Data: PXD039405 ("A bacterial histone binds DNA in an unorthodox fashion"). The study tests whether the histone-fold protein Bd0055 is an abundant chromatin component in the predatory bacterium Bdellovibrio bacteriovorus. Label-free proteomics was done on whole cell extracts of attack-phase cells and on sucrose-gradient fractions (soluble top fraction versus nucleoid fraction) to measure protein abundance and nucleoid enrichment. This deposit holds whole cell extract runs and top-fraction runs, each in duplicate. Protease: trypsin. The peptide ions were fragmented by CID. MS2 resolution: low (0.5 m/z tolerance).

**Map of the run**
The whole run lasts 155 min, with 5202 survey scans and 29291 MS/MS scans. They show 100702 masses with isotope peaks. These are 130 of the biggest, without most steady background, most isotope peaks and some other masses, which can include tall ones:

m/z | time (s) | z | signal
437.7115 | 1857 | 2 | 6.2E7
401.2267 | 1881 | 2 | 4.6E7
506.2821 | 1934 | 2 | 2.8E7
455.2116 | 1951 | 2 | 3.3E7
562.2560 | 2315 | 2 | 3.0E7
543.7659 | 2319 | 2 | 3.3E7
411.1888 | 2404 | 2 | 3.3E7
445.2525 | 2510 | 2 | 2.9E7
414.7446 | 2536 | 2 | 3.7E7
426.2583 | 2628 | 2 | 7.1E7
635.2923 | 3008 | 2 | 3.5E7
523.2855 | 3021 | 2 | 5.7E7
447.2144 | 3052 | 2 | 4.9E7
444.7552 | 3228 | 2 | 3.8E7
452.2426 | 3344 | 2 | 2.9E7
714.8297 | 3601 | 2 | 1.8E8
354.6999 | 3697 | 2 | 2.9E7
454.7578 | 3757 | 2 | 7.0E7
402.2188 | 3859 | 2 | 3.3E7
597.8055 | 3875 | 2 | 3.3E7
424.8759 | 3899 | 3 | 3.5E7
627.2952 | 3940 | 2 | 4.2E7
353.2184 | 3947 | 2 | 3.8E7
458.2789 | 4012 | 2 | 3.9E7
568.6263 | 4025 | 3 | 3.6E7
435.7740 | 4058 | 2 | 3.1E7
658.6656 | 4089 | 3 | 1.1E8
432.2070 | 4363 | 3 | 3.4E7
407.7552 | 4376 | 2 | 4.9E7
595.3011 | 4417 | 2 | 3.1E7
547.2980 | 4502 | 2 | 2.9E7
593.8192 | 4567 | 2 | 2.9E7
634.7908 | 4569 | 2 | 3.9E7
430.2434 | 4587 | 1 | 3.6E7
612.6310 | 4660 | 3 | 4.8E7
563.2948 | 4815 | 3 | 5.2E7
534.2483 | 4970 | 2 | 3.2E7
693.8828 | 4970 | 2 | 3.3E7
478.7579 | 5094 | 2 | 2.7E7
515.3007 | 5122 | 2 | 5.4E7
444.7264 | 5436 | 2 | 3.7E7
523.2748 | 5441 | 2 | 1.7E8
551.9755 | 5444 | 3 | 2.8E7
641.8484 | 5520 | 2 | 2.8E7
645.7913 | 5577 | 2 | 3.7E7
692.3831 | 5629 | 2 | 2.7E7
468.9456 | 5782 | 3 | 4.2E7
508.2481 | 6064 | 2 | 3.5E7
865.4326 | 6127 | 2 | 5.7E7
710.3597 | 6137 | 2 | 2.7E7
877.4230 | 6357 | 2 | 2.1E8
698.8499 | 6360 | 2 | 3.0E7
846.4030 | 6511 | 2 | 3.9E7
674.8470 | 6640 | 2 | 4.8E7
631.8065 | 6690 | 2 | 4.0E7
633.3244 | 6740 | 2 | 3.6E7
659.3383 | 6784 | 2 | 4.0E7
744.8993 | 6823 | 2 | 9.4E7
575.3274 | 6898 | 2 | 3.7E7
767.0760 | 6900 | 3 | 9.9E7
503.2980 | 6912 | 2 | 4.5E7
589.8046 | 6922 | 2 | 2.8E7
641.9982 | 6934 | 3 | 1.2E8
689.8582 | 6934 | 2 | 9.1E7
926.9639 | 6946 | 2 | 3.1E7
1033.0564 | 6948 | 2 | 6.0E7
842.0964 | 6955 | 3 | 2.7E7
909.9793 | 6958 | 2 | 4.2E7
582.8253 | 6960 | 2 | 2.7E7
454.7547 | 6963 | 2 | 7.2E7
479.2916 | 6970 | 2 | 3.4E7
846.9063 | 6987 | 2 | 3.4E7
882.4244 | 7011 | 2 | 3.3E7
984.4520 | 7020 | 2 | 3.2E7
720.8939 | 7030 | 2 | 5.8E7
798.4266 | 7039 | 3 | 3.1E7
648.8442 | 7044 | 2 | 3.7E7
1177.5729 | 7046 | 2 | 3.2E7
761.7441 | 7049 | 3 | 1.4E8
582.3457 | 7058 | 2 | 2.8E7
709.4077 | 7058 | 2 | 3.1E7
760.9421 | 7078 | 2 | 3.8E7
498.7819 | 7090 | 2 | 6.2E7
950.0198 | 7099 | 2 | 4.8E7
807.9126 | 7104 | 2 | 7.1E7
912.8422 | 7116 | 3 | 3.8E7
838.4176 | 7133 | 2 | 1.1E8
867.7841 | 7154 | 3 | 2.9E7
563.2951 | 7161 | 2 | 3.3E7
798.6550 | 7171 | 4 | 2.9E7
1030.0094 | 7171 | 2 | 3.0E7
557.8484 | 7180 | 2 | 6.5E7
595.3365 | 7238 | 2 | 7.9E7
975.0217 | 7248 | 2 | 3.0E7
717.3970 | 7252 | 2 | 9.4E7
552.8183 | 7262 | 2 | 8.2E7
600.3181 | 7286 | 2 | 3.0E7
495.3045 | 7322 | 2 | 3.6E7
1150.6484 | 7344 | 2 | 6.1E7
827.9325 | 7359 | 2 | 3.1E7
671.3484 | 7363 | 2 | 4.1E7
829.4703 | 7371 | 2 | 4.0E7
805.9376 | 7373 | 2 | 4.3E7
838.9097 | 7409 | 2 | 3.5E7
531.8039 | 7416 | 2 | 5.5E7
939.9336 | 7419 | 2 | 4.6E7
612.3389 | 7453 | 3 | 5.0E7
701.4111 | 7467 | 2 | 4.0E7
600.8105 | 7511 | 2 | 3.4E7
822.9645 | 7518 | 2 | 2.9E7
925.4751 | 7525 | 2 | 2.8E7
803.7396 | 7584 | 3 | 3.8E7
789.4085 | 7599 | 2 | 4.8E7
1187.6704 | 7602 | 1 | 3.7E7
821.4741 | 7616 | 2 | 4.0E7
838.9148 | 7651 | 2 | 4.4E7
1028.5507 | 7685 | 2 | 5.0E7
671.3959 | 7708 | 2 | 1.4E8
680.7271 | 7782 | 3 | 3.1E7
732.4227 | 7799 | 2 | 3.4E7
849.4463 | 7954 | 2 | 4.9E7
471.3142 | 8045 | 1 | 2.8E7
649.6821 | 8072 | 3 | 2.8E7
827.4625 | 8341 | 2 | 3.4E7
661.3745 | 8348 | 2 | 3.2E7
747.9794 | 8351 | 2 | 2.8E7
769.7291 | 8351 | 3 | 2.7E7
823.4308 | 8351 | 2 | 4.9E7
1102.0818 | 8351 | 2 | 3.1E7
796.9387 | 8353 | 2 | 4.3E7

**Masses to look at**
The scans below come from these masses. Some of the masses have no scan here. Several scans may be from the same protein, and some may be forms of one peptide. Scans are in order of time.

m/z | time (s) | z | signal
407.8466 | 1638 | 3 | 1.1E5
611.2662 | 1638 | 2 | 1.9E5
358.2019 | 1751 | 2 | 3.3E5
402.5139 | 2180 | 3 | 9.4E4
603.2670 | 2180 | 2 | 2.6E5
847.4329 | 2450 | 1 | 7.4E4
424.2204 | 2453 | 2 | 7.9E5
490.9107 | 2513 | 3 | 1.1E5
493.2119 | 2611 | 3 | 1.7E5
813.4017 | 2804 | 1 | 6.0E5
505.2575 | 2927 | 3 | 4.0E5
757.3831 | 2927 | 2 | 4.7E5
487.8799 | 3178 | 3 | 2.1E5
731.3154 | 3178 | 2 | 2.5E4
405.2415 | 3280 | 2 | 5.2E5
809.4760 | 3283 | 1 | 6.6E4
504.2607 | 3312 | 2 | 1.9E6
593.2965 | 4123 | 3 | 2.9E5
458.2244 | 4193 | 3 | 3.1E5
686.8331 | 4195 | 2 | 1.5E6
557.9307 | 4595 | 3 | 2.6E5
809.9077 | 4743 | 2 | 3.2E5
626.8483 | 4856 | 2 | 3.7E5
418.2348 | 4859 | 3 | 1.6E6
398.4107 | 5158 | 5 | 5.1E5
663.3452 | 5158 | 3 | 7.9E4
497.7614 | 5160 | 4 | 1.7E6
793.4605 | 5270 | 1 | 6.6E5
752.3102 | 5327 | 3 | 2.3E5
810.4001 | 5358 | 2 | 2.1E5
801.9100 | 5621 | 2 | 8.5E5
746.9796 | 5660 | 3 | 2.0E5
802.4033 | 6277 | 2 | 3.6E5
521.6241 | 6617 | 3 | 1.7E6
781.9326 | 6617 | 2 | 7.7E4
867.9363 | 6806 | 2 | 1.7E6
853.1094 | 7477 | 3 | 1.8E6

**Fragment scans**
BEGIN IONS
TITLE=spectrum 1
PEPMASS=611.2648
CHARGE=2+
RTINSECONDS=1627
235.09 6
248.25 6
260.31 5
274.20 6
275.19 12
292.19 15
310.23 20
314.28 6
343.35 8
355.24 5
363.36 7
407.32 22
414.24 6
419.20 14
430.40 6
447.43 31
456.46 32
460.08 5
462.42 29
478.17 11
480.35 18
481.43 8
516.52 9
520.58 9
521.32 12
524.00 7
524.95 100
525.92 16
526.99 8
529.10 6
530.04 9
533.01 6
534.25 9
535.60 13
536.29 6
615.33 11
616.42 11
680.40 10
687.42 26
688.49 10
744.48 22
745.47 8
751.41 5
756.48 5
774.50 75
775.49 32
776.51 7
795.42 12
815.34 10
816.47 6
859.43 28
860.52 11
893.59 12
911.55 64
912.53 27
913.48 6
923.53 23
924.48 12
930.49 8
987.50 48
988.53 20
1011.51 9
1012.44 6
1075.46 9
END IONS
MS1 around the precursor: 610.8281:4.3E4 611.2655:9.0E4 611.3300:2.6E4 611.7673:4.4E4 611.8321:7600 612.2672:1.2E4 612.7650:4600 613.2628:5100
Top candidate: SM[Oxidation]GADEAHM[Oxidation]IK (high)
Source protein: Alanine--tRNA ligase (alaS, P61698)
Marked peaks: y2 at 260.31 | y3 at 407.32 | y5 at 615.33 | y6 at 744.48 | y7 at 859.43 | y7²⁺ at 430.40 | y8 at 930.49 | y9 at 987.50 | b2 at 235.09 | b3 at 292.19 | b5 at 478.17 | b8 at 815.34 | b10 at 1075.46 | b3-H2O at 274.20 | b5-H2O at 460.08 | y6 13C at 745.47 | b8 13C at 816.47 | y7 13C at 860.52 | y9 13C at 988.53

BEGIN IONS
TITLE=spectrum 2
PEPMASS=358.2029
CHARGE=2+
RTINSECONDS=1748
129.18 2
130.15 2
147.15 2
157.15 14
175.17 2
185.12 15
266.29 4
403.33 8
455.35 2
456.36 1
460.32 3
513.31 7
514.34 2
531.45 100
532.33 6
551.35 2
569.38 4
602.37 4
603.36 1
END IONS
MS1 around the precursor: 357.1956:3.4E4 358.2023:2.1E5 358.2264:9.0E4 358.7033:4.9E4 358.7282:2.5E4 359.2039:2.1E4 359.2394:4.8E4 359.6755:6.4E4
Top candidate: AIATPDK (medium)
Marked peaks: y1 at 147.15 | y4 at 460.32 | y5 at 531.45 | y5²⁺ at 266.29 | b2 at 185.12 | b6 at 569.38 | y1-H2O at 129.18 | y5-H2O at 513.31 | b6-H2O at 551.35 | a2 at 157.15 | y5 13C at 532.33

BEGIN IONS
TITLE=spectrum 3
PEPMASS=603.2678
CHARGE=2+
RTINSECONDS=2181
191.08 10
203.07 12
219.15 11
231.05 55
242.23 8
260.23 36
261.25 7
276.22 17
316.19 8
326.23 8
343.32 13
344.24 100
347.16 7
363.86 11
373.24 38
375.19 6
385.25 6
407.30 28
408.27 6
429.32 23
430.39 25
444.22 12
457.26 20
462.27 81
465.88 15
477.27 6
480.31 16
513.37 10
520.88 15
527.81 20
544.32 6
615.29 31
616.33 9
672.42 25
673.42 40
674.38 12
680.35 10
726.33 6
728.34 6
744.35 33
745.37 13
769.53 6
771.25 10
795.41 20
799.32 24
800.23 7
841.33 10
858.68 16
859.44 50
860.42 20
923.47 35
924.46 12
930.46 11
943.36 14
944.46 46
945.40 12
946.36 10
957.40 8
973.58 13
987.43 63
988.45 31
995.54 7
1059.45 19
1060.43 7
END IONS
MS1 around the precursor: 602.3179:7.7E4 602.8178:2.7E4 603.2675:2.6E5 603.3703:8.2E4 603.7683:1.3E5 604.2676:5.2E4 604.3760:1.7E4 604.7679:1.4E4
Relative to scan 1, this peptide measures about 15.99 Da lighter. The peaks in common include that scan's y2, y3, y5, y6, y7, y7²⁺, y8 and y9. Moved by the same mass: that scan's b2 to 219.15, b3 to 276.22, b5 to 462.27, b8 to 799.32, b10 to 1059.45.
Top candidate: SMGADEAHM[Oxidation]IK (high)
Source protein: Alanine--tRNA ligase (alaS, P61698)
Marked peaks: y2 at 260.23 | y3 at 407.30 | y4 at 544.32 | y5 at 615.29 | y6 at 744.35 | y7 at 859.44 | y7²⁺ at 430.39 | y8 at 930.46 | y8²⁺ at 465.88 | y9 at 987.43 | b2 at 219.15 | b3 at 276.22 | b4 at 347.16 | b5 at 462.27 | b8 at 799.32 | b10 at 1059.45 | y2-H2O at 242.23 | y6-H2O at 726.33 | b5-H2O at 444.22 | a2 at 191.08 | y3 13C at 408.27 | y5 13C at 616.33 | y6 13C at 745.37 | b8 13C at 800.23 | y7 13C at 860.42 | y9 13C at 988.45 | b10 13C at 1060.43

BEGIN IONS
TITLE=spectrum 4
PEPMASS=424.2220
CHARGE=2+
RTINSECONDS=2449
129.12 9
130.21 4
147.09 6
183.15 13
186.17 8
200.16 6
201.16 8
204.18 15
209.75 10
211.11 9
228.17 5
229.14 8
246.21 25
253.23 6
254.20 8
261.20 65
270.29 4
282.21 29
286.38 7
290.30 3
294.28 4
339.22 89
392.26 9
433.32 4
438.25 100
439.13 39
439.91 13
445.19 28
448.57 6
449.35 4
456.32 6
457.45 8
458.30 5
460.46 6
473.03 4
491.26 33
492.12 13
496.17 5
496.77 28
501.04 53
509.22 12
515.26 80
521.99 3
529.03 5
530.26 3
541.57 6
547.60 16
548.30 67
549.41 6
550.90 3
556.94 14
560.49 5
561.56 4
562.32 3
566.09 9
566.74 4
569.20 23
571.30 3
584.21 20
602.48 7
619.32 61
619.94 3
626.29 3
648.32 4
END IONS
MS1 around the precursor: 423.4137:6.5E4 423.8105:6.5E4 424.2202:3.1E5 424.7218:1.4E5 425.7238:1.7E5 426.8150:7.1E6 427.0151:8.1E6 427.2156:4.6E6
Top candidate: EVAGVMGGK (high)
Source protein: Alanine--tRNA ligase (alaS, P61698)
Marked peaks: y1 at 147.09 | y2 at 204.18 | y3 at 261.20 | y4 at 392.26 | y5 at 491.26 | y5²⁺ at 246.21 | y6 at 548.30 | y7 at 619.32 | b2 at 229.14 | b5 at 456.32 | y1-H2O at 129.12 | y2-H2O at 186.17 | b2-H2O at 211.11 | b3-H2O at 282.21 | b4-H2O at 339.22 | b5-H2O at 438.25 | b7-H2O at 626.29 | a2 at 201.16 | b5-H2O 13C at 439.13 | y5 13C at 492.12 | y6 13C at 549.41

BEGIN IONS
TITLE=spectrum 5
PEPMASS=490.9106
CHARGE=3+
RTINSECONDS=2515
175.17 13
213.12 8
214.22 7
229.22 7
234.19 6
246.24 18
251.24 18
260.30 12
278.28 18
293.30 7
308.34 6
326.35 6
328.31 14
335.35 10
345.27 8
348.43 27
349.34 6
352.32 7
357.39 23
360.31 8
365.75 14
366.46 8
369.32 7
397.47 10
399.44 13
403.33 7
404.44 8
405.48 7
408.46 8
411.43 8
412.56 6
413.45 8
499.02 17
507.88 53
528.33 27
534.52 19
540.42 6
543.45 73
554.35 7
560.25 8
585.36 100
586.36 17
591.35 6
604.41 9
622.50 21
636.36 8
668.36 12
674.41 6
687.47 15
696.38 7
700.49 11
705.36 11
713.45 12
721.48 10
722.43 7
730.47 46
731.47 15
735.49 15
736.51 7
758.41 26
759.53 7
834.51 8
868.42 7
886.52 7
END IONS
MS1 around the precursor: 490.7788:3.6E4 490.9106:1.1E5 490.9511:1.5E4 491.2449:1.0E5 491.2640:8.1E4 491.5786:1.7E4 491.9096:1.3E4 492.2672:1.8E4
Top candidate: GGGRPDFAQGAAPNR (high)
Source protein: Alanine--tRNA ligase (alaS, P61698)
Marked peaks: y1 at 175.17 | y4²⁺ at 229.22 | y5 at 528.33 | y6 at 585.36 | y6²⁺ at 293.30 | y7 at 713.45 | y7²⁺ at 357.39 | b4 at 328.31 | b5²⁺ at 213.12 | b6 at 540.42 | b7 at 687.47 | b8 at 758.41 | b9 at 886.52 | b11²⁺ at 507.88 | b12²⁺ at 543.45 | y3-NH3 at 369.32 | y7-NH3 at 696.38 | b7-H2O²⁺ at 335.35 | b9-H2O at 868.42 | b11-H2O²⁺ at 499.02 | b12-H2O²⁺ at 534.52 | y6 13C at 586.36 | b8 13C at 759.53

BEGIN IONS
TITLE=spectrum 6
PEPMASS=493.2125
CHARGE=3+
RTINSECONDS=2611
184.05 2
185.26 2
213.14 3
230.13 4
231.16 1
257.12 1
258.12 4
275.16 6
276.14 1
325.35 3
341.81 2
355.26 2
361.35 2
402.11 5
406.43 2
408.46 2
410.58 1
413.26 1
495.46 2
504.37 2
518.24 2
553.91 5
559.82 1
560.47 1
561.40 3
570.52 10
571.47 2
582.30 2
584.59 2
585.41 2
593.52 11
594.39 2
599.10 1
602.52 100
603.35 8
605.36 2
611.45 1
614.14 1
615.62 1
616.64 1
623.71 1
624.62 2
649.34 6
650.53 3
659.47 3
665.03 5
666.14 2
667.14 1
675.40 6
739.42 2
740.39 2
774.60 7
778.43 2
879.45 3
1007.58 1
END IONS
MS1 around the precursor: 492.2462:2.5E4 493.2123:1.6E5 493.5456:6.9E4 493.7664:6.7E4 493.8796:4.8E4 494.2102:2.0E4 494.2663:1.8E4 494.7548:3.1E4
Top candidate: C[Carbamidomethyl]NPVQTEMM[Oxidation]SHK (fairly high); or C[Carbamidomethyl]NPVQTEM[Oxidation]MSHK (very low)
Source protein: Alanine--tRNA ligase (alaS, P61698)
Marked peaks under the best match: y5 at 649.34 | y5²⁺ at 325.35 | y7 at 879.45 | y9²⁺ at 553.91 | y10²⁺ at 602.52 | y10³⁺ at 402.11 | y11²⁺ at 659.47 | b2 at 275.16 | y8-H2O²⁺ at 495.46 | y10-H2O²⁺ at 593.52 | b2-NH3 at 258.12 | b7-H2O²⁺ at 406.43 | y5 13C at 650.53

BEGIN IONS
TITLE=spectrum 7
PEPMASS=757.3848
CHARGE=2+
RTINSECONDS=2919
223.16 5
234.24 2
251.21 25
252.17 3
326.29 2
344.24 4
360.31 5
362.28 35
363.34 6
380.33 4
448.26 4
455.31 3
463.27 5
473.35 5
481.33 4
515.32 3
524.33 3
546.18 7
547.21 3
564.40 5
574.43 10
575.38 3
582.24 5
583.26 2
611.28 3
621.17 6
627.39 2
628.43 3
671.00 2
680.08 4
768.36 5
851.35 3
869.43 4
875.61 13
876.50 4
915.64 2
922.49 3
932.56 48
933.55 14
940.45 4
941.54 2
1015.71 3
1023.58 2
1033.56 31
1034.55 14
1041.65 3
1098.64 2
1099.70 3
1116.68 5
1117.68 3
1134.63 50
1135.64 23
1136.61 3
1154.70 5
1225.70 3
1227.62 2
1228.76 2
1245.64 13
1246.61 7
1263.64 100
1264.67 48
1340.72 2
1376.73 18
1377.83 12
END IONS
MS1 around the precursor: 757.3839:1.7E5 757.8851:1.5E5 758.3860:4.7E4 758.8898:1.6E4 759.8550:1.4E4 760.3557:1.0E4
Top candidate: HLETTGETATLANR (high)
Source protein: Alanine--tRNA ligase (alaS, P61698)
Marked peaks: y3 at 360.31 | y4 at 473.35 | y5 at 574.43 | y8 at 875.61 | y9 at 932.56 | y10 at 1033.56 | y11 at 1134.63 | y12 at 1263.64 | y13 at 1376.73 | b2 at 251.21 | b3 at 380.33 | b4 at 481.33 | b5 at 582.24 | b7 at 768.36 | b8 at 869.43 | b9 at 940.45 | b10 at 1041.65 | b11 at 1154.70 | b12 at 1225.70 | y4-H2O at 455.31 | y6-H2O at 627.39 | y6-NH3 at 628.43 | y11-H2O at 1116.68 | y12-H2O at 1245.64 | b3-H2O at 362.28 | b4-H2O at 463.27 | b5-H2O at 564.40 | b8-H2O at 851.35 | b9-H2O at 922.49 | b10-H2O at 1023.58 | a2 at 223.16 | a6 at 611.28 | b3-H2O 13C at 363.34 | y5 13C at 575.38 | b5 13C at 583.26 | y8 13C at 876.50 | y9 13C at 933.55 | b9 13C at 941.54 | y10 13C at 1034.55 | y11 13C at 1135.64 | y12 13C at 1264.67 | y13 13C at 1377.83

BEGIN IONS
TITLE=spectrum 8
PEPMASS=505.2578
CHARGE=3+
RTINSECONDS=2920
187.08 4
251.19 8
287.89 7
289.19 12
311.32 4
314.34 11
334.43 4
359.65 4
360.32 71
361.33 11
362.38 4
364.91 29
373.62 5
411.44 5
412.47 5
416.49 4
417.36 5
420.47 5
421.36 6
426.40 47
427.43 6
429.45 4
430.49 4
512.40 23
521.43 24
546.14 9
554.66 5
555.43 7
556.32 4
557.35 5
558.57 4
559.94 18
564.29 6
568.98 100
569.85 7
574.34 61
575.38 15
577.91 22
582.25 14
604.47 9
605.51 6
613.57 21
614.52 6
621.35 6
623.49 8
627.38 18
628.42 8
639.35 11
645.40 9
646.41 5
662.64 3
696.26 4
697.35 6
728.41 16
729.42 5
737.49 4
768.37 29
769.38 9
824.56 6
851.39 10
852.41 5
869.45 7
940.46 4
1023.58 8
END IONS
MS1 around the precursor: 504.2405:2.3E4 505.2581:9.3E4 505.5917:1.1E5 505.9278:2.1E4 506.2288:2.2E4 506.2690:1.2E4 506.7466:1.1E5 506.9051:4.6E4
The same neutral mass as scan 7, in a different charge state and at about the same time. The peaks in common include that scan's b2, b5, b7, b8, b9, y3 and y5.
Top candidate: HLETTGETATLANR (high)
Source protein: Alanine--tRNA ligase (alaS, P61698)
Marked peaks: y2 at 289.19 | y3 at 360.32 | y5 at 574.34 | y6 at 645.40 | b2 at 251.19 | b5 at 582.25 | b6 at 639.35 | b7 at 768.37 | b8 at 869.45 | b9 at 940.46 | b10²⁺ at 521.43 | b11²⁺ at 577.91 | b12²⁺ at 613.57 | y5-NH3 at 557.35 | y6-H2O at 627.38 | y7-H2O at 728.41 | y7-H2O²⁺ at 364.91 | b5-H2O at 564.29 | b6-H2O at 621.35 | b8-H2O at 851.39 | b8-H2O²⁺ at 426.40 | b10-H2O²⁺ at 512.40 | b11-H2O²⁺ at 568.98 | b12-H2O²⁺ at 604.47 | y3 13C at 361.33 | y5 13C at 575.38 | y6-H2O 13C at 628.42 | y6 13C at 646.41 | b7 13C at 769.38 | b8-H2O 13C at 852.41

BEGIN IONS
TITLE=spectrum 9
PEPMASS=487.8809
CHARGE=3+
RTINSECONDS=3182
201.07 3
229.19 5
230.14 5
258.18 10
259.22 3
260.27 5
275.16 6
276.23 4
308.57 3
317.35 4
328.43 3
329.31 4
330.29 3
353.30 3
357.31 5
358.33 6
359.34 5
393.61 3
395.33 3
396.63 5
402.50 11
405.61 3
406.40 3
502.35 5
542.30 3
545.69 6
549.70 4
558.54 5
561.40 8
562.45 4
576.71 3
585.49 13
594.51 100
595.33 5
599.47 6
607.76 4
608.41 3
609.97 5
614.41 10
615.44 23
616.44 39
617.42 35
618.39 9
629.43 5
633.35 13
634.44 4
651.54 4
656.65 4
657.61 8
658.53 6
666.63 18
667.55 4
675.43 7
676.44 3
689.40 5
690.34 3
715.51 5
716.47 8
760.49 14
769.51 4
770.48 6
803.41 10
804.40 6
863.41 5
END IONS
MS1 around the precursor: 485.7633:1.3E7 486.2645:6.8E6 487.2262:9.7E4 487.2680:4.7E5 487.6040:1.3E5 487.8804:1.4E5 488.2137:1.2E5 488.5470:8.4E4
Relative to scan 6, this peptide measures about 15.99 Da lighter. The peaks in common include that scan's b2. Shifted by that mass, divided by the ion's charge: scan 6's y5 to 633.35, y7 to 863.41, y10²⁺ to 594.51.
Top candidate: C[Carbamidomethyl]NPVQTEMMSHK (high)
Source protein: Alanine--tRNA ligase (alaS, P61698)
Marked peaks: y4 at 502.35 | y5 at 633.35 | y7 at 863.41 | y10²⁺ at 594.51 | b2 at 275.16 | b5 at 599.47 | y5-H2O at 615.44 | y5-NH3 at 616.44 | y10-H2O²⁺ at 585.49 | b2-NH3 at 258.18 | y5 13C at 634.44

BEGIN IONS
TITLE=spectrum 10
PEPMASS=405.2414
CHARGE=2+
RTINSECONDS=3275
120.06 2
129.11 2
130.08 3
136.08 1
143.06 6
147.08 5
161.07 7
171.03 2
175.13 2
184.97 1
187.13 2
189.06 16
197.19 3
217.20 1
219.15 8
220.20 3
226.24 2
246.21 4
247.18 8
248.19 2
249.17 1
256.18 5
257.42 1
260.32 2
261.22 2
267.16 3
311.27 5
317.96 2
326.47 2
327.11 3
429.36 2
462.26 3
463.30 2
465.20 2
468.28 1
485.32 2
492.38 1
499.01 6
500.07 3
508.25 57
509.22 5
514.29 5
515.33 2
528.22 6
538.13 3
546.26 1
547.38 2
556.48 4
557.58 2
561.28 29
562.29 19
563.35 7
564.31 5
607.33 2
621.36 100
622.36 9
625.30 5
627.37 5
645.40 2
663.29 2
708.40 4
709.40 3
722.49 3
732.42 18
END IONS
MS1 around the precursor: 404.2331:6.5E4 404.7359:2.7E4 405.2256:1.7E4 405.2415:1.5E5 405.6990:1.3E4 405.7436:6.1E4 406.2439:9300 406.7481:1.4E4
Top candidate: STIYVVK (high)
Source protein: Uncharacterized protein (Bd2109, Q6MLA6)
Marked peaks: y1 at 147.08 | y2 at 246.21 | y4 at 508.25 | y5 at 621.36 | y6 at 722.49 | b2 at 189.06 | b5 at 564.31 | b6 at 663.29 | y1-NH3 at 130.08 | a2 at 161.07 | y4 13C at 509.22 | y5 13C at 622.36

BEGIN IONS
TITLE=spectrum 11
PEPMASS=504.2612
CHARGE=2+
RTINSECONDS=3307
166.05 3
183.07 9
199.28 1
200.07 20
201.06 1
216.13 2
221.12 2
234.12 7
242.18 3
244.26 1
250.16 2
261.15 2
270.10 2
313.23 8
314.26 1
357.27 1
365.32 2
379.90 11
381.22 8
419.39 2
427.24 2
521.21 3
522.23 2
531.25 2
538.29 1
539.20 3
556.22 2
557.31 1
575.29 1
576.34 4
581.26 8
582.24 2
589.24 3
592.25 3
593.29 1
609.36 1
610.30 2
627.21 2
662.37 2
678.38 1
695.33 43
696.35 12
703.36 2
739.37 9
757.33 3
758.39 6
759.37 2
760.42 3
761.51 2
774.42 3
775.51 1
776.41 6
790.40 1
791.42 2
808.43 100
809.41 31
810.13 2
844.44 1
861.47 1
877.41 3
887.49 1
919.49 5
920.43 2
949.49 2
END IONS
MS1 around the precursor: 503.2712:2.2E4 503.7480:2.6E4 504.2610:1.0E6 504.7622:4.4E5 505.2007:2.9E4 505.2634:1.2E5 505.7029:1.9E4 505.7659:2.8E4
Top candidate: AQLNEAFSK (high)
Source protein: Alanine--tRNA ligase (alaS, P61698)
Marked peaks: y2 at 234.12 | y3 at 381.22 | y5 at 581.26 | y6 at 695.33 | y7 at 808.43 | b2 at 200.07 | b3 at 313.23 | b5 at 556.22 | b6 at 627.21 | b7 at 774.42 | y8-NH3 at 919.49 | b2-NH3 at 183.07 | b5-NH3 at 539.20 | b6-NH3 at 610.30 | b7-NH3 at 757.33 | b5 13C at 557.31 | y5 13C at 582.24 | y6 13C at 696.35 | b7 13C at 775.51 | y7 13C at 809.41 | y8-NH3 13C at 920.43

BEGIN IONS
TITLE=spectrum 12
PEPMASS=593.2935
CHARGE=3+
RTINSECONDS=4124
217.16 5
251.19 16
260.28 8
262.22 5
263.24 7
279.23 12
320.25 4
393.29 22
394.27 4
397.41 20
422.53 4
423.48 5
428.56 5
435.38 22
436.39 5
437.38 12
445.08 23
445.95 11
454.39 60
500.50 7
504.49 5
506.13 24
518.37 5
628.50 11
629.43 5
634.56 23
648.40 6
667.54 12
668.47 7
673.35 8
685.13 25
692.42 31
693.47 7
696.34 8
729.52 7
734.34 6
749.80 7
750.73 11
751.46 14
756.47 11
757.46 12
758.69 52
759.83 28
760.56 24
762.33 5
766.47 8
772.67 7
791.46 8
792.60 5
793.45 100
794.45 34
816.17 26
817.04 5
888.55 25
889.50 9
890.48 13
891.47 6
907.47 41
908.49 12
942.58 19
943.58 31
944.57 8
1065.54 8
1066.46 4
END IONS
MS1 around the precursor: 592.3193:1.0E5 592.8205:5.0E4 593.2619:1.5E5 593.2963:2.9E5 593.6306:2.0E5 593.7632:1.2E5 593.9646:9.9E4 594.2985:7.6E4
Top candidate: FDFTHNKPVSSEEIK (high)
Source protein: Alanine--tRNA ligase (alaS, P61698)
Marked peaks: y2 at 260.28 | y4 at 518.37 | y6 at 692.42 | y7 at 791.46 | y8 at 888.55 | y8²⁺ at 445.08 | y11²⁺ at 634.56 | y12²⁺ at 685.13 | y13²⁺ at 758.69 | y13³⁺ at 506.13 | y14²⁺ at 816.17 | b2 at 263.24 | b5 at 648.40 | b6 at 762.33 | b7 at 890.48 | y6 13C at 693.47 | y7 13C at 792.60 | y8 13C at 889.50 | b7 13C at 891.47

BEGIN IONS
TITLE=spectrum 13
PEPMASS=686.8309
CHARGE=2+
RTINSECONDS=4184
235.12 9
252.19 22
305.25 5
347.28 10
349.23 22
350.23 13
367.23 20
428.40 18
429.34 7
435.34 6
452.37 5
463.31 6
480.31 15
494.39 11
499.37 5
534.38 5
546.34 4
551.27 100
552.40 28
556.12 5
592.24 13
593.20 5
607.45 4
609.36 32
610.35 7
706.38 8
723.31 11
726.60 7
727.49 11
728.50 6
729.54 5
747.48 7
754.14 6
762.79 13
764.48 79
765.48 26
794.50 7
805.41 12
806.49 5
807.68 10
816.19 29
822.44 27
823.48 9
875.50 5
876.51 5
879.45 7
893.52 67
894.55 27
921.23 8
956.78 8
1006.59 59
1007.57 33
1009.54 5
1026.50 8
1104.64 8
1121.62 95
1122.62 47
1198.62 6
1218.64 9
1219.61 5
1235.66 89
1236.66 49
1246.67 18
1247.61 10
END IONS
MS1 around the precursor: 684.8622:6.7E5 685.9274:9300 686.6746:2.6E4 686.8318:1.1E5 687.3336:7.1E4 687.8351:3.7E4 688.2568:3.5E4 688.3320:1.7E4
Top candidate: HNDLENVGFTAR (high)
Source protein: Alanine--tRNA ligase (alaS, P61698)
Marked peaks: y3 at 347.28 | y4 at 494.39 | y5 at 551.27 | y7 at 764.48 | y8 at 893.52 | y9 at 1006.59 | y10 at 1121.62 | y11 at 1235.66 | b2 at 252.19 | b3 at 367.23 | b4 at 480.31 | b5 at 609.36 | b6 at 723.31 | b7 at 822.44 | b8 at 879.45 | b9 at 1026.50 | b11 at 1198.62 | y5-NH3 at 534.38 | y7-NH3 at 747.48 | y8-H2O at 875.50 | y8-NH3 at 876.51 | y10-NH3 at 1104.64 | y11-NH3 at 1218.64 | b2-NH3 at 235.12 | b3-H2O at 349.23 | b4-NH3 at 463.31 | b5-NH3 at 592.24 | b6-NH3 at 706.38 | b7-NH3 at 805.41 | b9-NH3 at 1009.54 | a4 at 452.37 | a7 at 794.50 | y5 13C at 552.40 | b5-NH3 13C at 593.20 | b5 13C at 610.35 | y7 13C at 765.48 | b7-NH3 13C at 806.49 | b7 13C at 823.48 | y8 13C at 894.55 | y9 13C at 1007.57 | y10 13C at 1122.62 | y11-NH3 13C at 1219.61 | y11 13C at 1236.66

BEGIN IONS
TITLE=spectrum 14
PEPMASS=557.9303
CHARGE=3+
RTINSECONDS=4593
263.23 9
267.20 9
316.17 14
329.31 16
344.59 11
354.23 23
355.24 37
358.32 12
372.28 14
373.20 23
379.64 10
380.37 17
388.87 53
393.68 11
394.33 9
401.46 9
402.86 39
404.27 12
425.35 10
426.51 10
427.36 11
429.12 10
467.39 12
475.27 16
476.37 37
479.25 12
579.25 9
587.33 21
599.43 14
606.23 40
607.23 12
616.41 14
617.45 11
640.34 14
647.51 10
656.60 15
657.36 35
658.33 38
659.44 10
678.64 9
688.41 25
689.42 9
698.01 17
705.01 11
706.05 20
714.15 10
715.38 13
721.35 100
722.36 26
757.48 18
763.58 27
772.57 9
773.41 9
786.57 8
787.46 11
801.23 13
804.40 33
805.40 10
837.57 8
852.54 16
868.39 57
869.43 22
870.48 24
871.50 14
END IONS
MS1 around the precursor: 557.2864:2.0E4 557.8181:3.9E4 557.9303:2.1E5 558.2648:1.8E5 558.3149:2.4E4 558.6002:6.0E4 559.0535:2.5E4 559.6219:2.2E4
Top candidate: KREDGAFFDMNVDK (high)
Source protein: Uncharacterized protein (Bd2109, Q6MLA6)
Marked peaks: y4 at 475.27 | y5 at 606.23 | y6 at 721.35 | y7 at 868.39 | y13²⁺ at 772.57 | b6 at 657.36 | b6²⁺ at 329.31 | b7 at 804.40 | b7²⁺ at 402.86 | b8²⁺ at 476.37 | b10²⁺ at 599.43 | b11²⁺ at 656.60 | b12²⁺ at 706.05 | b2-H2O at 267.20 | b6-NH3 at 640.34 | b13²⁺ or y13-H2O²⁺ at 763.58 | y5 13C at 607.23 | y6 13C at 722.36 | b7 13C at 805.40 | y7 13C at 869.43

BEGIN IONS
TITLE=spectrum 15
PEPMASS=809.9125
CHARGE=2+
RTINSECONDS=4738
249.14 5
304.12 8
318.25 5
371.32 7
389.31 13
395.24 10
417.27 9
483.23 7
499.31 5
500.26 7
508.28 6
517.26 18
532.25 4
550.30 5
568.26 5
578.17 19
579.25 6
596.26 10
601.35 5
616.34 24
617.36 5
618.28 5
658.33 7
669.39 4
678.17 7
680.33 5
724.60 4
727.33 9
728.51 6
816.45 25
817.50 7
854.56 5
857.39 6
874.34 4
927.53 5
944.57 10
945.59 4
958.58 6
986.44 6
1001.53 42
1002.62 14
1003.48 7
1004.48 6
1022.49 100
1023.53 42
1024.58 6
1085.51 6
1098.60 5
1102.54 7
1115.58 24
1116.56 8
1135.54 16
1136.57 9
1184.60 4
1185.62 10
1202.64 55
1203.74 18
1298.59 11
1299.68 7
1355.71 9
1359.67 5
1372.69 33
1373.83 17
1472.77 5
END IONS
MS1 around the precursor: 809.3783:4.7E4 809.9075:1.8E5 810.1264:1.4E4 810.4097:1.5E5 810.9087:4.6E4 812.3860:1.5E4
Top candidate: VM[Oxidation]GLSNGQAEVQELK (high)
Source protein: Alanine--tRNA ligase (alaS, P61698)
Marked peaks: y3 at 389.31 | y4 at 517.26 | y5 at 616.34 | y7 at 816.45 | y8 at 944.57 | y9 at 1001.53 | y10 at 1115.58 | y11 at 1202.64 | y13 at 1372.69 | b3 at 304.12 | b4 at 417.27 | b6 at 618.28 | b9 at 874.34 | b10 at 1003.48 | b11 at 1102.54 | b13 at 1359.67 | b14 at 1472.77 | y3-H2O at 371.32 | y4-H2O at 499.31 | y4-NH3 at 500.26 | y6-H2O at 727.33 | y8-NH3 at 927.53 | y10-NH3 at 1098.60 | y11-H2O at 1184.60 | y11-NH3 at 1185.62 | y12-NH3 at 1298.59 | y13-NH3 at 1355.71 | b6-NH3 at 601.35 | b9-NH3 at 857.39 | b10-NH3 at 986.44 | b11-NH3 at 1085.51 | y5 13C at 617.36 | y6-H2O 13C at 728.51 | y7 13C at 817.50 | y8 13C at 945.59 | y9 13C at 1002.62 | b10 13C at 1004.48 | y10 13C at 1116.56 | y11 13C at 1203.74 | y12-NH3 13C at 1299.68 | y13 13C at 1373.83

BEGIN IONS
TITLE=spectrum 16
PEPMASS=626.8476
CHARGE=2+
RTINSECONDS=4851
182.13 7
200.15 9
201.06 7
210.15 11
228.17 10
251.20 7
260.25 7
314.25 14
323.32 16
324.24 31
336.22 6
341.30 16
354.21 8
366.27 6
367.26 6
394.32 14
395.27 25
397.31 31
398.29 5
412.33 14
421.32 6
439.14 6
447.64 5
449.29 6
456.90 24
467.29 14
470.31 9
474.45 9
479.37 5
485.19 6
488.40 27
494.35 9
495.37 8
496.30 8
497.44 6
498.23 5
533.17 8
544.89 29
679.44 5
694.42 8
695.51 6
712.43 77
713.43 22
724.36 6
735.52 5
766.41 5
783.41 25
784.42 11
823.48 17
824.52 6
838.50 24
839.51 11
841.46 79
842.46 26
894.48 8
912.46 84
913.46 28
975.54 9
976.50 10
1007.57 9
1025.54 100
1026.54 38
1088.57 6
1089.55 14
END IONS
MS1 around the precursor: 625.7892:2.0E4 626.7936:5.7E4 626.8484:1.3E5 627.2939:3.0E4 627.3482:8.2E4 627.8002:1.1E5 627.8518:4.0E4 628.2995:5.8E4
Top candidate: QVLAEVTDHLK (high)
Source protein: Alanine--tRNA ligase (alaS, P61698)
Marked peaks: y2 at 260.25 | y3 at 397.31 | y6 at 712.43 | y7 at 841.46 | y7²⁺ at 421.32 | y8 at 912.46 | y8²⁺ at 456.90 | y9 at 1025.54 | b2 at 228.17 | b3 at 341.30 | b4 at 412.33 | y4-H2O at 494.35 | y6-H2O at 694.42 | y7-H2O at 823.48 | y8-H2O at 894.48 | y9-H2O at 1007.57 | b2-H2O at 210.15 | b3-H2O at 323.32 | b3-NH3 at 324.24 | b4-H2O at 394.32 | b4-NH3 at 395.27 | b7-NH3 at 724.36 | b8-H2O at 838.50 | b9-H2O at 975.54 | b9-NH3 at 976.50 | b10-H2O at 1088.57 | b10-NH3 at 1089.55 | a2 at 200.15 | y3 13C at 398.29 | y6 13C at 713.43 | b8-H2O 13C at 839.51 | y7 13C at 842.46 | y8 13C at 913.46 | y9 13C at 1026.54

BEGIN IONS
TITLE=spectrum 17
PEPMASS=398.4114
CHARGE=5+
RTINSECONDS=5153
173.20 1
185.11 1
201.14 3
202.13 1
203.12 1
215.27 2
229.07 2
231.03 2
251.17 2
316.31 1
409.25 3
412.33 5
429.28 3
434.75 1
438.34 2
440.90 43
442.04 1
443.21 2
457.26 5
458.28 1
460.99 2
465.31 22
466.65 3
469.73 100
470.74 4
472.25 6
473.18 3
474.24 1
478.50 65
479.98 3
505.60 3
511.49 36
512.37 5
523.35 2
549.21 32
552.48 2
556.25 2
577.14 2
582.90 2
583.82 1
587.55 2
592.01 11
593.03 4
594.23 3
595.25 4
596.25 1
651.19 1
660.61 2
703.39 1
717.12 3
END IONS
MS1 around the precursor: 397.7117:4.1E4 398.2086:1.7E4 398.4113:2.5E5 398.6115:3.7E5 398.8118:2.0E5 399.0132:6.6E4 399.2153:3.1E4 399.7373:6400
Top candidate: IDDIVLHHVEIEHGSFK (high)
Source protein: Alanine--tRNA ligase (alaS, P61698)
Marked peaks: y4 at 438.34 | y7²⁺ at 409.25 | y9²⁺ at 523.35 | y10²⁺ at 592.01 | y11³⁺ at 440.90 | y12²⁺ at 717.12 | y12³⁺ at 478.50 | y13³⁺ at 511.49 | y14³⁺ at 549.21 | b4 at 457.26 | a2 at 201.14 | b4 13C at 458.28

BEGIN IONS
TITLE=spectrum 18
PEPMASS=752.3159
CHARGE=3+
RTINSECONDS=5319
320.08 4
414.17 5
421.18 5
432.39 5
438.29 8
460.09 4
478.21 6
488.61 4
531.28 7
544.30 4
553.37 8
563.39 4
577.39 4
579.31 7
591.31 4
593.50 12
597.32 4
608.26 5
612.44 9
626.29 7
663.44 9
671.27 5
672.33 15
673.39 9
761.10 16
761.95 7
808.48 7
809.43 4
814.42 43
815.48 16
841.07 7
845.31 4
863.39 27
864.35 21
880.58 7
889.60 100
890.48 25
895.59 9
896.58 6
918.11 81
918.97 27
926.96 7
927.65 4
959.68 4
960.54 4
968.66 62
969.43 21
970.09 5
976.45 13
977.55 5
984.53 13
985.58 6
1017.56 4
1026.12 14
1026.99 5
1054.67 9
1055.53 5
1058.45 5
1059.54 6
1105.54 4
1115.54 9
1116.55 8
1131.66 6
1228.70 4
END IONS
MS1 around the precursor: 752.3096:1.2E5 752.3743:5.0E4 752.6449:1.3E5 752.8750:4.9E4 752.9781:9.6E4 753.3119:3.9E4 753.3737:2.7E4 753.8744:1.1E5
Top candidate: M[Oxidation]GDTGPC[Carbamidomethyl]GPC[Carbamidomethyl]TEIFYDHGPK (fairly high)
Source protein: Alanine--tRNA ligase (alaS, P61698)
Marked peaks: y4 at 438.29 | y5 at 553.37 | y7 at 863.39 | y8 at 976.45 | y9 at 1105.54 | y13²⁺ at 761.10 | y14²⁺ at 841.07 | y15²⁺ at 889.60 | y15³⁺ at 593.50 | y16²⁺ at 918.11 | y16³⁺ at 612.44 | y17²⁺ at 968.66 | y18²⁺ at 1026.12 | y19²⁺ at 1054.67 | b3 at 320.08 | b4 at 421.18 | b5 at 478.21 | y8 13C at 977.55

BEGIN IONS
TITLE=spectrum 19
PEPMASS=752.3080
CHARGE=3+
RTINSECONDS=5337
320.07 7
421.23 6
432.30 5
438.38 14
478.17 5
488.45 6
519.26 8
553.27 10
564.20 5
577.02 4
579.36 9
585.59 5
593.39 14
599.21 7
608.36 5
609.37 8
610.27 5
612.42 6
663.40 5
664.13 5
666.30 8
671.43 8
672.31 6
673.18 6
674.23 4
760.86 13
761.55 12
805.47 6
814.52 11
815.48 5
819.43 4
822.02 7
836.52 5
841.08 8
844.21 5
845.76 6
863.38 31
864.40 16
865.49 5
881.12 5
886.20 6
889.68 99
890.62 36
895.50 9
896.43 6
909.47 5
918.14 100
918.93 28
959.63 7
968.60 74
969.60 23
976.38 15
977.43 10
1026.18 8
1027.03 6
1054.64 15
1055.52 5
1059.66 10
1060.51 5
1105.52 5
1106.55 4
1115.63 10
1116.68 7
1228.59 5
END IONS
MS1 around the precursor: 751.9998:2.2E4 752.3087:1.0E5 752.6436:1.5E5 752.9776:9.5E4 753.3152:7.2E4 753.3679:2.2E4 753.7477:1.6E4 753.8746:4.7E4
Same precursor as scan 18 and at about the same time. Shared peaks include scan 18's y13²⁺, y14²⁺, y15²⁺, y15³⁺, y16²⁺, y17²⁺, y18²⁺ and y19²⁺.
Top candidate: M[Oxidation]GDTGPC[Carbamidomethyl]GPC[Carbamidomethyl]TEIFYDHGPK (high)
Source protein: Alanine--tRNA ligase (alaS, P61698)
Marked peaks: y4 at 438.38 | y5 at 553.27 | y7 at 863.38 | y8 at 976.38 | y9 at 1105.52 | y13²⁺ at 760.86 | y14²⁺ at 841.08 | y15²⁺ at 889.68 | y15³⁺ at 593.39 | y16²⁺ at 918.14 | y17²⁺ at 968.60 | y18²⁺ at 1026.18 | y19²⁺ at 1054.64 | b3 at 320.07 | b5 at 478.17 | y7 13C at 864.40 | y8 13C at 977.43

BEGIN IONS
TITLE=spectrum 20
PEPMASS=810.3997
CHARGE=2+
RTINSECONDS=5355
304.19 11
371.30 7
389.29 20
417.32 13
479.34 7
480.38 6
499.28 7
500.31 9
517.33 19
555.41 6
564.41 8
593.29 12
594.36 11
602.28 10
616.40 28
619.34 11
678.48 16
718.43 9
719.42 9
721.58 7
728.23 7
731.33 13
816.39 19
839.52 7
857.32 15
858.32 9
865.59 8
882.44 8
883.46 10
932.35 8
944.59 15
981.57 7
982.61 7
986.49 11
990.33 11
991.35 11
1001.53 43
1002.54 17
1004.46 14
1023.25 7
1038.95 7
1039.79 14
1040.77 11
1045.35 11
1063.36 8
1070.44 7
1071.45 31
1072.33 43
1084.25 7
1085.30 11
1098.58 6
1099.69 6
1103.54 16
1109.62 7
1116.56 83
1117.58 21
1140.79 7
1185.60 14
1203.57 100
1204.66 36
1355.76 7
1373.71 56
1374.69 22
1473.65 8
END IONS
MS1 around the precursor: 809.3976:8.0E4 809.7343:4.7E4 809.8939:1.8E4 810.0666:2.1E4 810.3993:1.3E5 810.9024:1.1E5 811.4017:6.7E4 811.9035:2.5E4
Relative to scan 15, the neutral mass is about 0.97 Da heavier. The peaks in common include that scan's b3, b4, y3, y4, y5, y7, y8 and y9.
Top candidate: VM[Oxidation]GLSN[Deamidated]GQAEVQELK (high)
Source protein: Alanine--tRNA ligase (alaS, P61698)
Marked peaks: y3 at 389.29 | y4 at 517.33 | y5 at 616.40 | y7 at 816.39 | y8 at 944.59 | y9 at 1001.53 | y10 at 1116.56 | y11 at 1203.57 | y13 at 1373.71 | b3 at 304.19 | b4 at 417.32 | b6 at 619.34 | b10 at 1004.46 | b11 at 1103.54 | b14 at 1473.65 | y3-H2O at 371.30 | y4-H2O at 499.28 | y4-NH3 at 500.31 | y10-H2O at 1098.58 | y11-H2O at 1185.60 | y11-H2O²⁺ at 593.29 | y13-H2O at 1355.76 | y13-H2O²⁺ at 678.48 | b6-NH3 at 602.28 | b9-H2O at 857.32 | b10-H2O at 986.49 | b9-H2O 13C at 858.32 | y9 13C at 1002.54 | y10 13C at 1117.58 | y11 13C at 1204.66 | y13 13C at 1374.69

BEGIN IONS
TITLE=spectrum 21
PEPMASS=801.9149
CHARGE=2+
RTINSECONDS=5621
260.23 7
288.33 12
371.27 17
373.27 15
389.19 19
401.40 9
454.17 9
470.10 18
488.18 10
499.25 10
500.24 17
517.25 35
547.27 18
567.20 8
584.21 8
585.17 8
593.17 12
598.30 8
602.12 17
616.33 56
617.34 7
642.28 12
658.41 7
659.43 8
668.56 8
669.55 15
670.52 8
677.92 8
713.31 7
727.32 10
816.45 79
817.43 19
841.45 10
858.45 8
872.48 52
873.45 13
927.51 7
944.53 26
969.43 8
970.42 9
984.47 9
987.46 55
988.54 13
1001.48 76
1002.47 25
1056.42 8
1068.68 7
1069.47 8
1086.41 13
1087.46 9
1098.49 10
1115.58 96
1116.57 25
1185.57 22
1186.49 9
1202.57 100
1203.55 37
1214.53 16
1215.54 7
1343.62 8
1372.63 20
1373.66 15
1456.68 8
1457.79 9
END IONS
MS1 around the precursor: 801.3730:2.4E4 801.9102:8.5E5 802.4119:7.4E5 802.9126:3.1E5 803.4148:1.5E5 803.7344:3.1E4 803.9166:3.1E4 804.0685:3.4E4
Against scan 15, the neutral mass is about 16.00 Da lighter. Shared peaks include that scan's y4, y5, y7, y8, y9, y10, y11 and y13. Moved by the same mass: that scan's b9 to 858.45, b10 to 987.46, b11 to 1086.41, b13 to 1343.62, b14 to 1456.68.
Top candidate: VMGLSNGQAEVQELK (high)
Source protein: Alanine--tRNA ligase (alaS, P61698)
Marked peaks: y2 at 260.23 | y3 at 389.19 | y4 at 517.25 | y5 at 616.33 | y7 at 816.45 | y8 at 944.53 | y9 at 1001.48 | y10 at 1115.58 | y11 at 1202.57 | y12²⁺ at 658.41 | y13 at 1372.63 | b5 at 488.18 | b7 at 659.43 | b9 at 858.45 | b10 at 987.46 | b11 at 1086.41 | b12 at 1214.53 | b13 at 1343.62 | b14 at 1456.68 | y3-H2O at 371.27 | y4-H2O at 499.25 | y4-NH3 at 500.24 | y5-H2O at 598.30 | y6-H2O at 727.32 | y8-NH3 at 927.51 | y9-NH3 at 984.47 | y10-NH3 at 1098.49 | y11-NH3 at 1185.57 | y13-H2O²⁺ at 677.92 | b6-H2O at 584.21 | b6-NH3 at 585.17 | b7-NH3 at 642.28 | b10-H2O at 969.43 | b10-NH3 at 970.42 | b11-NH3 at 1069.47 | a4 at 373.27 | b6 or y11²⁺ at 602.12 | y5 13C at 617.34 | y7 13C at 817.43 | b10 13C at 988.54 | y9 13C at 1002.47 | b11 13C at 1087.46 | y10 13C at 1116.57 | y11-NH3 13C at 1186.49 | y11 13C at 1203.55 | b12 13C at 1215.54 | y13 13C at 1373.66 | b14 13C at 1457.79

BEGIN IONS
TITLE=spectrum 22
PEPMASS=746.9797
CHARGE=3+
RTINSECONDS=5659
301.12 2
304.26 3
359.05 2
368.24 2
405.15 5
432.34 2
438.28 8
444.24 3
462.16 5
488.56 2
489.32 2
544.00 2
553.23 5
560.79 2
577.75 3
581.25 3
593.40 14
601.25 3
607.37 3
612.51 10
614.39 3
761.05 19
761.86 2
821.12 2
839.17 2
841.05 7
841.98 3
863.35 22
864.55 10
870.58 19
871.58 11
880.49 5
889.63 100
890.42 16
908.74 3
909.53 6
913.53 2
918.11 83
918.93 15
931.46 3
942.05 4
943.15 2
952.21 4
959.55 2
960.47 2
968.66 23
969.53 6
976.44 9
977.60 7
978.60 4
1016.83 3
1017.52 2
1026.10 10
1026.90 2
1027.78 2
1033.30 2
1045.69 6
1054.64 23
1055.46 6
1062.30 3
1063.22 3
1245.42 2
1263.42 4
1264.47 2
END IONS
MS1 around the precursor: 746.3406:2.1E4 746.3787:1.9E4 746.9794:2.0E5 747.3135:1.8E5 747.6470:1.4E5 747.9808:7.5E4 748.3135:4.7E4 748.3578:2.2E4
Against scan 19, the neutral mass is about 15.98 Da lighter. Shared peaks include scan 19's y13²⁺, y14²⁺, y15²⁺, y15³⁺, y16²⁺, y17²⁺, y18²⁺ and y19²⁺. Moved by the same mass: scan 19's b5 to 462.16.
Top candidate: MGDTGPC[Carbamidomethyl]GPC[Carbamidomethyl]TEIFYDHGPK (high)
Source protein: Alanine--tRNA ligase (alaS, P61698)
Marked peaks: y3 at 301.12 | y4 at 438.28 | y5 at 553.23 | y7 at 863.35 | y8 at 976.44 | y13²⁺ at 761.05 | y14²⁺ at 841.05 | y15²⁺ at 889.63 | y15³⁺ at 593.40 | y16²⁺ at 918.11 | y16³⁺ at 612.51 | y17²⁺ at 968.66 | y18²⁺ at 1026.10 | y19²⁺ at 1054.64 | b4 at 405.15 | b5 at 462.16 | b10 at 1033.30 | b12 at 1263.42 | y7 13C at 864.55 | y8 13C at 977.60 | b12 13C at 1264.47

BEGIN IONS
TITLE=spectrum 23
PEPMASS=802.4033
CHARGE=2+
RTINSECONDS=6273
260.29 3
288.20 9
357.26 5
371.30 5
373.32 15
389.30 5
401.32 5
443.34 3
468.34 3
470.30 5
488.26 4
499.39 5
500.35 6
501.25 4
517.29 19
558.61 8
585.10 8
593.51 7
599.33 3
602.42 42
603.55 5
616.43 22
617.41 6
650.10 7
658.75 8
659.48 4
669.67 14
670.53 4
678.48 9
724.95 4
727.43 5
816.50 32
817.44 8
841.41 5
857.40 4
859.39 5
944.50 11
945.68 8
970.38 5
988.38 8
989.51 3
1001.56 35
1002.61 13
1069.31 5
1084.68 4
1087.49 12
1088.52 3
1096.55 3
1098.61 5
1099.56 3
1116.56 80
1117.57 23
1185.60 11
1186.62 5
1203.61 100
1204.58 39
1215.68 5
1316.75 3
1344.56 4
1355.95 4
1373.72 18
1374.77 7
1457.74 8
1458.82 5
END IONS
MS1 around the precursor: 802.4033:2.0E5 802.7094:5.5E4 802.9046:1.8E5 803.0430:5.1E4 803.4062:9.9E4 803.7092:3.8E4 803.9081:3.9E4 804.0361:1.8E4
Relative to scan 21, this peptide measures about 0.98 Da heavier. Recurring here: that scan's b5, y3, y4, y5, y7, y8 and y9.
Top candidate: VMGLSN[Deamidated]GQAEVQELK (high)
Source protein: Alanine--tRNA ligase (alaS, P61698)
Marked peaks: y3 at 389.30 | y4 at 517.29 | y5 at 616.43 | y7 at 816.50 | y8 at 944.50 | y9 at 1001.56 | y10 at 1116.56 | y11 at 1203.61 | y11²⁺ at 602.42 | y12 at 1316.75 | y13 at 1373.72 | b3 at 288.20 | b4 at 401.32 | b5 at 488.26 | b9 at 859.39 | b10 at 988.38 | b11 at 1087.49 | b12 at 1215.68 | b13 at 1344.56 | b14 at 1457.74 | y3-H2O at 371.30 | y4-H2O at 499.39 | y4-NH3 at 500.35 | y5-NH3 at 599.33 | y6-H2O at 727.43 | y10-H2O at 1098.61 | y11-H2O at 1185.60 | y13-H2O²⁺ at 678.48 | b5-H2O at 470.30 | b9-H2O at 841.41 | b10-H2O at 970.38 | a4 at 373.32 | y5 13C at 617.41 | y7 13C at 817.44 | y8 13C at 945.68 | b10 13C at 989.51 | y9 13C at 1002.61 | b11 13C at 1088.52 | y10 13C at 1117.57 | y11 13C at 1204.58 | y13 13C at 1374.77 | b14 13C at 1458.82

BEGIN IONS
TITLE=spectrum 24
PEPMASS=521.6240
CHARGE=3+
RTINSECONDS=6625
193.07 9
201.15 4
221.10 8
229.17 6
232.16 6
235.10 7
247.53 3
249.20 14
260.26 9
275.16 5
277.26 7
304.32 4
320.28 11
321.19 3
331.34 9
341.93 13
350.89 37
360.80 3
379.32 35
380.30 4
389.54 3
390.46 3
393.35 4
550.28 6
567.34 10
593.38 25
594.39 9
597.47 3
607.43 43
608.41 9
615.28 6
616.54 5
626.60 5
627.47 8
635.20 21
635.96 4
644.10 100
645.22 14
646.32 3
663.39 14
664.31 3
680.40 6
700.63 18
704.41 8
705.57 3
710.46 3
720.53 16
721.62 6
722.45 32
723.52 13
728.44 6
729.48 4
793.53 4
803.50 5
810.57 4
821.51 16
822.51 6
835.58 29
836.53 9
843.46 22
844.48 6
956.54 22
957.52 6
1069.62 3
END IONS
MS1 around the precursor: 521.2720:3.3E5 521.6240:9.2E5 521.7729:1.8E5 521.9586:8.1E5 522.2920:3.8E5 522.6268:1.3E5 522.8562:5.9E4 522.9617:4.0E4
Top candidate: YINHSIDLIYAIK (high)
Source protein: Uncharacterized protein (Bd2109, Q6MLA6)
Marked peaks: y2 at 260.26 | y3 at 331.34 | y5 at 607.43 | y5²⁺ at 304.32 | y6 at 720.53 | y6²⁺ at 360.80 | y7 at 835.58 | y11²⁺ at 644.10 | y12²⁺ at 700.63 | b2 at 277.26 | b5 at 615.28 | b6 at 728.44 | b7 at 843.46 | b8 at 956.54 | b9 at 1069.62 | b6-H2O at 710.46 | a2 at 249.20 | y5 13C at 608.41 | y6 13C at 721.62 | b6 13C at 729.48 | y7 13C at 836.53 | b7 13C at 844.48 | b8 13C at 957.52

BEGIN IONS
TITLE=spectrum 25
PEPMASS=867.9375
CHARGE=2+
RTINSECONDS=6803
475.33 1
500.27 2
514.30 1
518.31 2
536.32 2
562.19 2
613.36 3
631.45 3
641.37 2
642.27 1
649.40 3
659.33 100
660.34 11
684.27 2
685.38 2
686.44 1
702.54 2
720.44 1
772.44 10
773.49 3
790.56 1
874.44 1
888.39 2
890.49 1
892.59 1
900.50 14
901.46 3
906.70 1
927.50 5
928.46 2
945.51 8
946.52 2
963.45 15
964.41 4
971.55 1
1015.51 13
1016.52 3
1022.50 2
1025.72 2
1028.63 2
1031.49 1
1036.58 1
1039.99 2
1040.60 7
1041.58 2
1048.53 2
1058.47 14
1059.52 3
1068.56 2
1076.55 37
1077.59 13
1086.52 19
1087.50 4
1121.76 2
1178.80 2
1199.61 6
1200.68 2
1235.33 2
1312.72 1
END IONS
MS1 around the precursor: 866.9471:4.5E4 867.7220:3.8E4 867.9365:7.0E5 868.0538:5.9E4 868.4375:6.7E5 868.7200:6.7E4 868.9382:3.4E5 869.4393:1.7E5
Top candidate: STSFLIADGALPSNEGR (high)
Source protein: Alanine--tRNA ligase (alaS, P61698)
Marked peaks: y6 at 659.33 | y7 at 772.44 | y9 at 900.50 | y10 at 1015.51 | y11 at 1086.52 | y12 at 1199.61 | b6 at 649.40 | b10 at 963.45 | b11 at 1076.55 | b5-H2O at 518.31 | b6-H2O at 631.45 | b10-H2O at 945.51 | b11-H2O at 1058.47 | y6 13C at 660.34 | y7 13C at 773.49 | y9 13C at 901.46 | b10-H2O 13C at 946.52 | b10 13C at 964.41 | y10 13C at 1016.52 | b11-H2O 13C at 1059.52 | b11 13C at 1077.59 | y11 13C at 1087.50 | y12 13C at 1200.68

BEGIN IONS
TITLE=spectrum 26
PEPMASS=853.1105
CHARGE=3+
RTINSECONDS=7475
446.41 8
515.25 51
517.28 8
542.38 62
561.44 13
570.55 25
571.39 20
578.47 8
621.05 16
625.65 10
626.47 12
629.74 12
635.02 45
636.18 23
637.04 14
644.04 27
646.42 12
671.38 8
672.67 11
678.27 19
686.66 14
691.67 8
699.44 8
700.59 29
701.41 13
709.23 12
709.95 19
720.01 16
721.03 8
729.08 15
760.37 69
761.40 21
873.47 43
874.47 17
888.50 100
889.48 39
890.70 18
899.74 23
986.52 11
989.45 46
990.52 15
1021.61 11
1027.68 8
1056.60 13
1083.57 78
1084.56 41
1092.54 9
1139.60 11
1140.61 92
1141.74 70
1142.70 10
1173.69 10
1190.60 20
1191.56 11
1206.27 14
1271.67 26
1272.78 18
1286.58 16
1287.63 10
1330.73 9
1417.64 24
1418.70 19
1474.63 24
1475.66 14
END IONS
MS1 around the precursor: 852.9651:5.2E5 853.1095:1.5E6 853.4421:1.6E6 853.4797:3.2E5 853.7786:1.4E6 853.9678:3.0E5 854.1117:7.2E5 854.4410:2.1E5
Top candidate: unidentified

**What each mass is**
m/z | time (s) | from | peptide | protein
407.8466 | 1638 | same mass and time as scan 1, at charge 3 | SM[Oxidation]GADEAHM[Oxidation]IK | alaS
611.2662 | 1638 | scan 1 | SM[Oxidation]GADEAHM[Oxidation]IK | alaS
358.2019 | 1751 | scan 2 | AIATPDK (uncertain) | -
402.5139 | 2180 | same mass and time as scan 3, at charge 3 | SMGADEAHM[Oxidation]IK | alaS
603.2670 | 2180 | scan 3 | SMGADEAHM[Oxidation]IK | alaS
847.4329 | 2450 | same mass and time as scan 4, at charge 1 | EVAGVMGGK | alaS
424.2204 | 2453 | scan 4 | EVAGVMGGK | alaS
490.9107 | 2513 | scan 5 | GGGRPDFAQGAAPNR | alaS
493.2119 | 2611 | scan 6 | C[Carbamidomethyl]NPVQTEMM[Oxidation]SHK (site uncertain) | alaS
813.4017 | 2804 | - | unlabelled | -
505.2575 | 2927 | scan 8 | HLETTGETATLANR | alaS
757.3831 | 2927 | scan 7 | HLETTGETATLANR | alaS
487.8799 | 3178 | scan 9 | C[Carbamidomethyl]NPVQTEMMSHK | alaS
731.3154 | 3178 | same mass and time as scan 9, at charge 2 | C[Carbamidomethyl]NPVQTEMMSHK | alaS
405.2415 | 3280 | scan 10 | STIYVVK | Uncharacterized protein (Q6MLA6)
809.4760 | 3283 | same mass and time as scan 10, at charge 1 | STIYVVK | Uncharacterized protein (Q6MLA6)
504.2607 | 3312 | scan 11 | AQLNEAFSK | alaS
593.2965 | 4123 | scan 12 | FDFTHNKPVSSEEIK | alaS
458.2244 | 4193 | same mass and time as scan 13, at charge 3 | HNDLENVGFTAR | alaS
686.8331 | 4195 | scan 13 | HNDLENVGFTAR | alaS
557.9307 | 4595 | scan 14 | KREDGAFFDMNVDK | Uncharacterized protein (Q6MLA6)
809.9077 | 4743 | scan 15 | VM[Oxidation]GLSNGQAEVQELK | alaS
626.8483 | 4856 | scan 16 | QVLAEVTDHLK | alaS
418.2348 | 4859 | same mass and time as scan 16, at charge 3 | QVLAEVTDHLK | alaS
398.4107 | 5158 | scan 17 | IDDIVLHHVEIEHGSFK | alaS
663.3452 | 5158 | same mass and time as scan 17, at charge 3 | IDDIVLHHVEIEHGSFK | alaS
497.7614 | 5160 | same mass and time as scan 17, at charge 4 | IDDIVLHHVEIEHGSFK | alaS
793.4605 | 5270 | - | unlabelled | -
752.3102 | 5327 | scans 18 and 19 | M[Oxidation]GDTGPC[Carbamidomethyl]GPC[Carbamidomethyl]TEIFYDHGPK | alaS
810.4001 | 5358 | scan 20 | VM[Oxidation]GLSN[Deamidated]GQAEVQELK | alaS
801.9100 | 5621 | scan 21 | VMGLSNGQAEVQELK | alaS
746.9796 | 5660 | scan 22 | MGDTGPC[Carbamidomethyl]GPC[Carbamidomethyl]TEIFYDHGPK | alaS
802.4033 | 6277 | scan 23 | VMGLSN[Deamidated]GQAEVQELK | alaS
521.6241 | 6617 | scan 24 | YINHSIDLIYAIK | Uncharacterized protein (Q6MLA6)
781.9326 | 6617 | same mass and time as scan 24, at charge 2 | YINHSIDLIYAIK | Uncharacterized protein (Q6MLA6)
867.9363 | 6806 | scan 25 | STSFLIADGALPSNEGR | alaS
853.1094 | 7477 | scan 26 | unlabelled | -

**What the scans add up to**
- Scans 1, 3, 4, 5, 6, 7, 8, 9, 11, 12, 13, 15, 16, 17, 18, 19, 20, 21, 22, 23 and 25: 13 peptides of Alanine--tRNA ligase (alaS, P61698). These scans cover residues 73-84, 161-180, 294-310, 451-461, 487-501, 544-560, 613-627, 640-651, 749-762, 818-828 and 868-900 of its 907 residues.
- Scans 10, 14 and 24: 3 peptides of Uncharacterized protein (Bd2109, Q6MLA6). These scans cover residues 18-31, 80-92 and 143-149 of its 196 residues.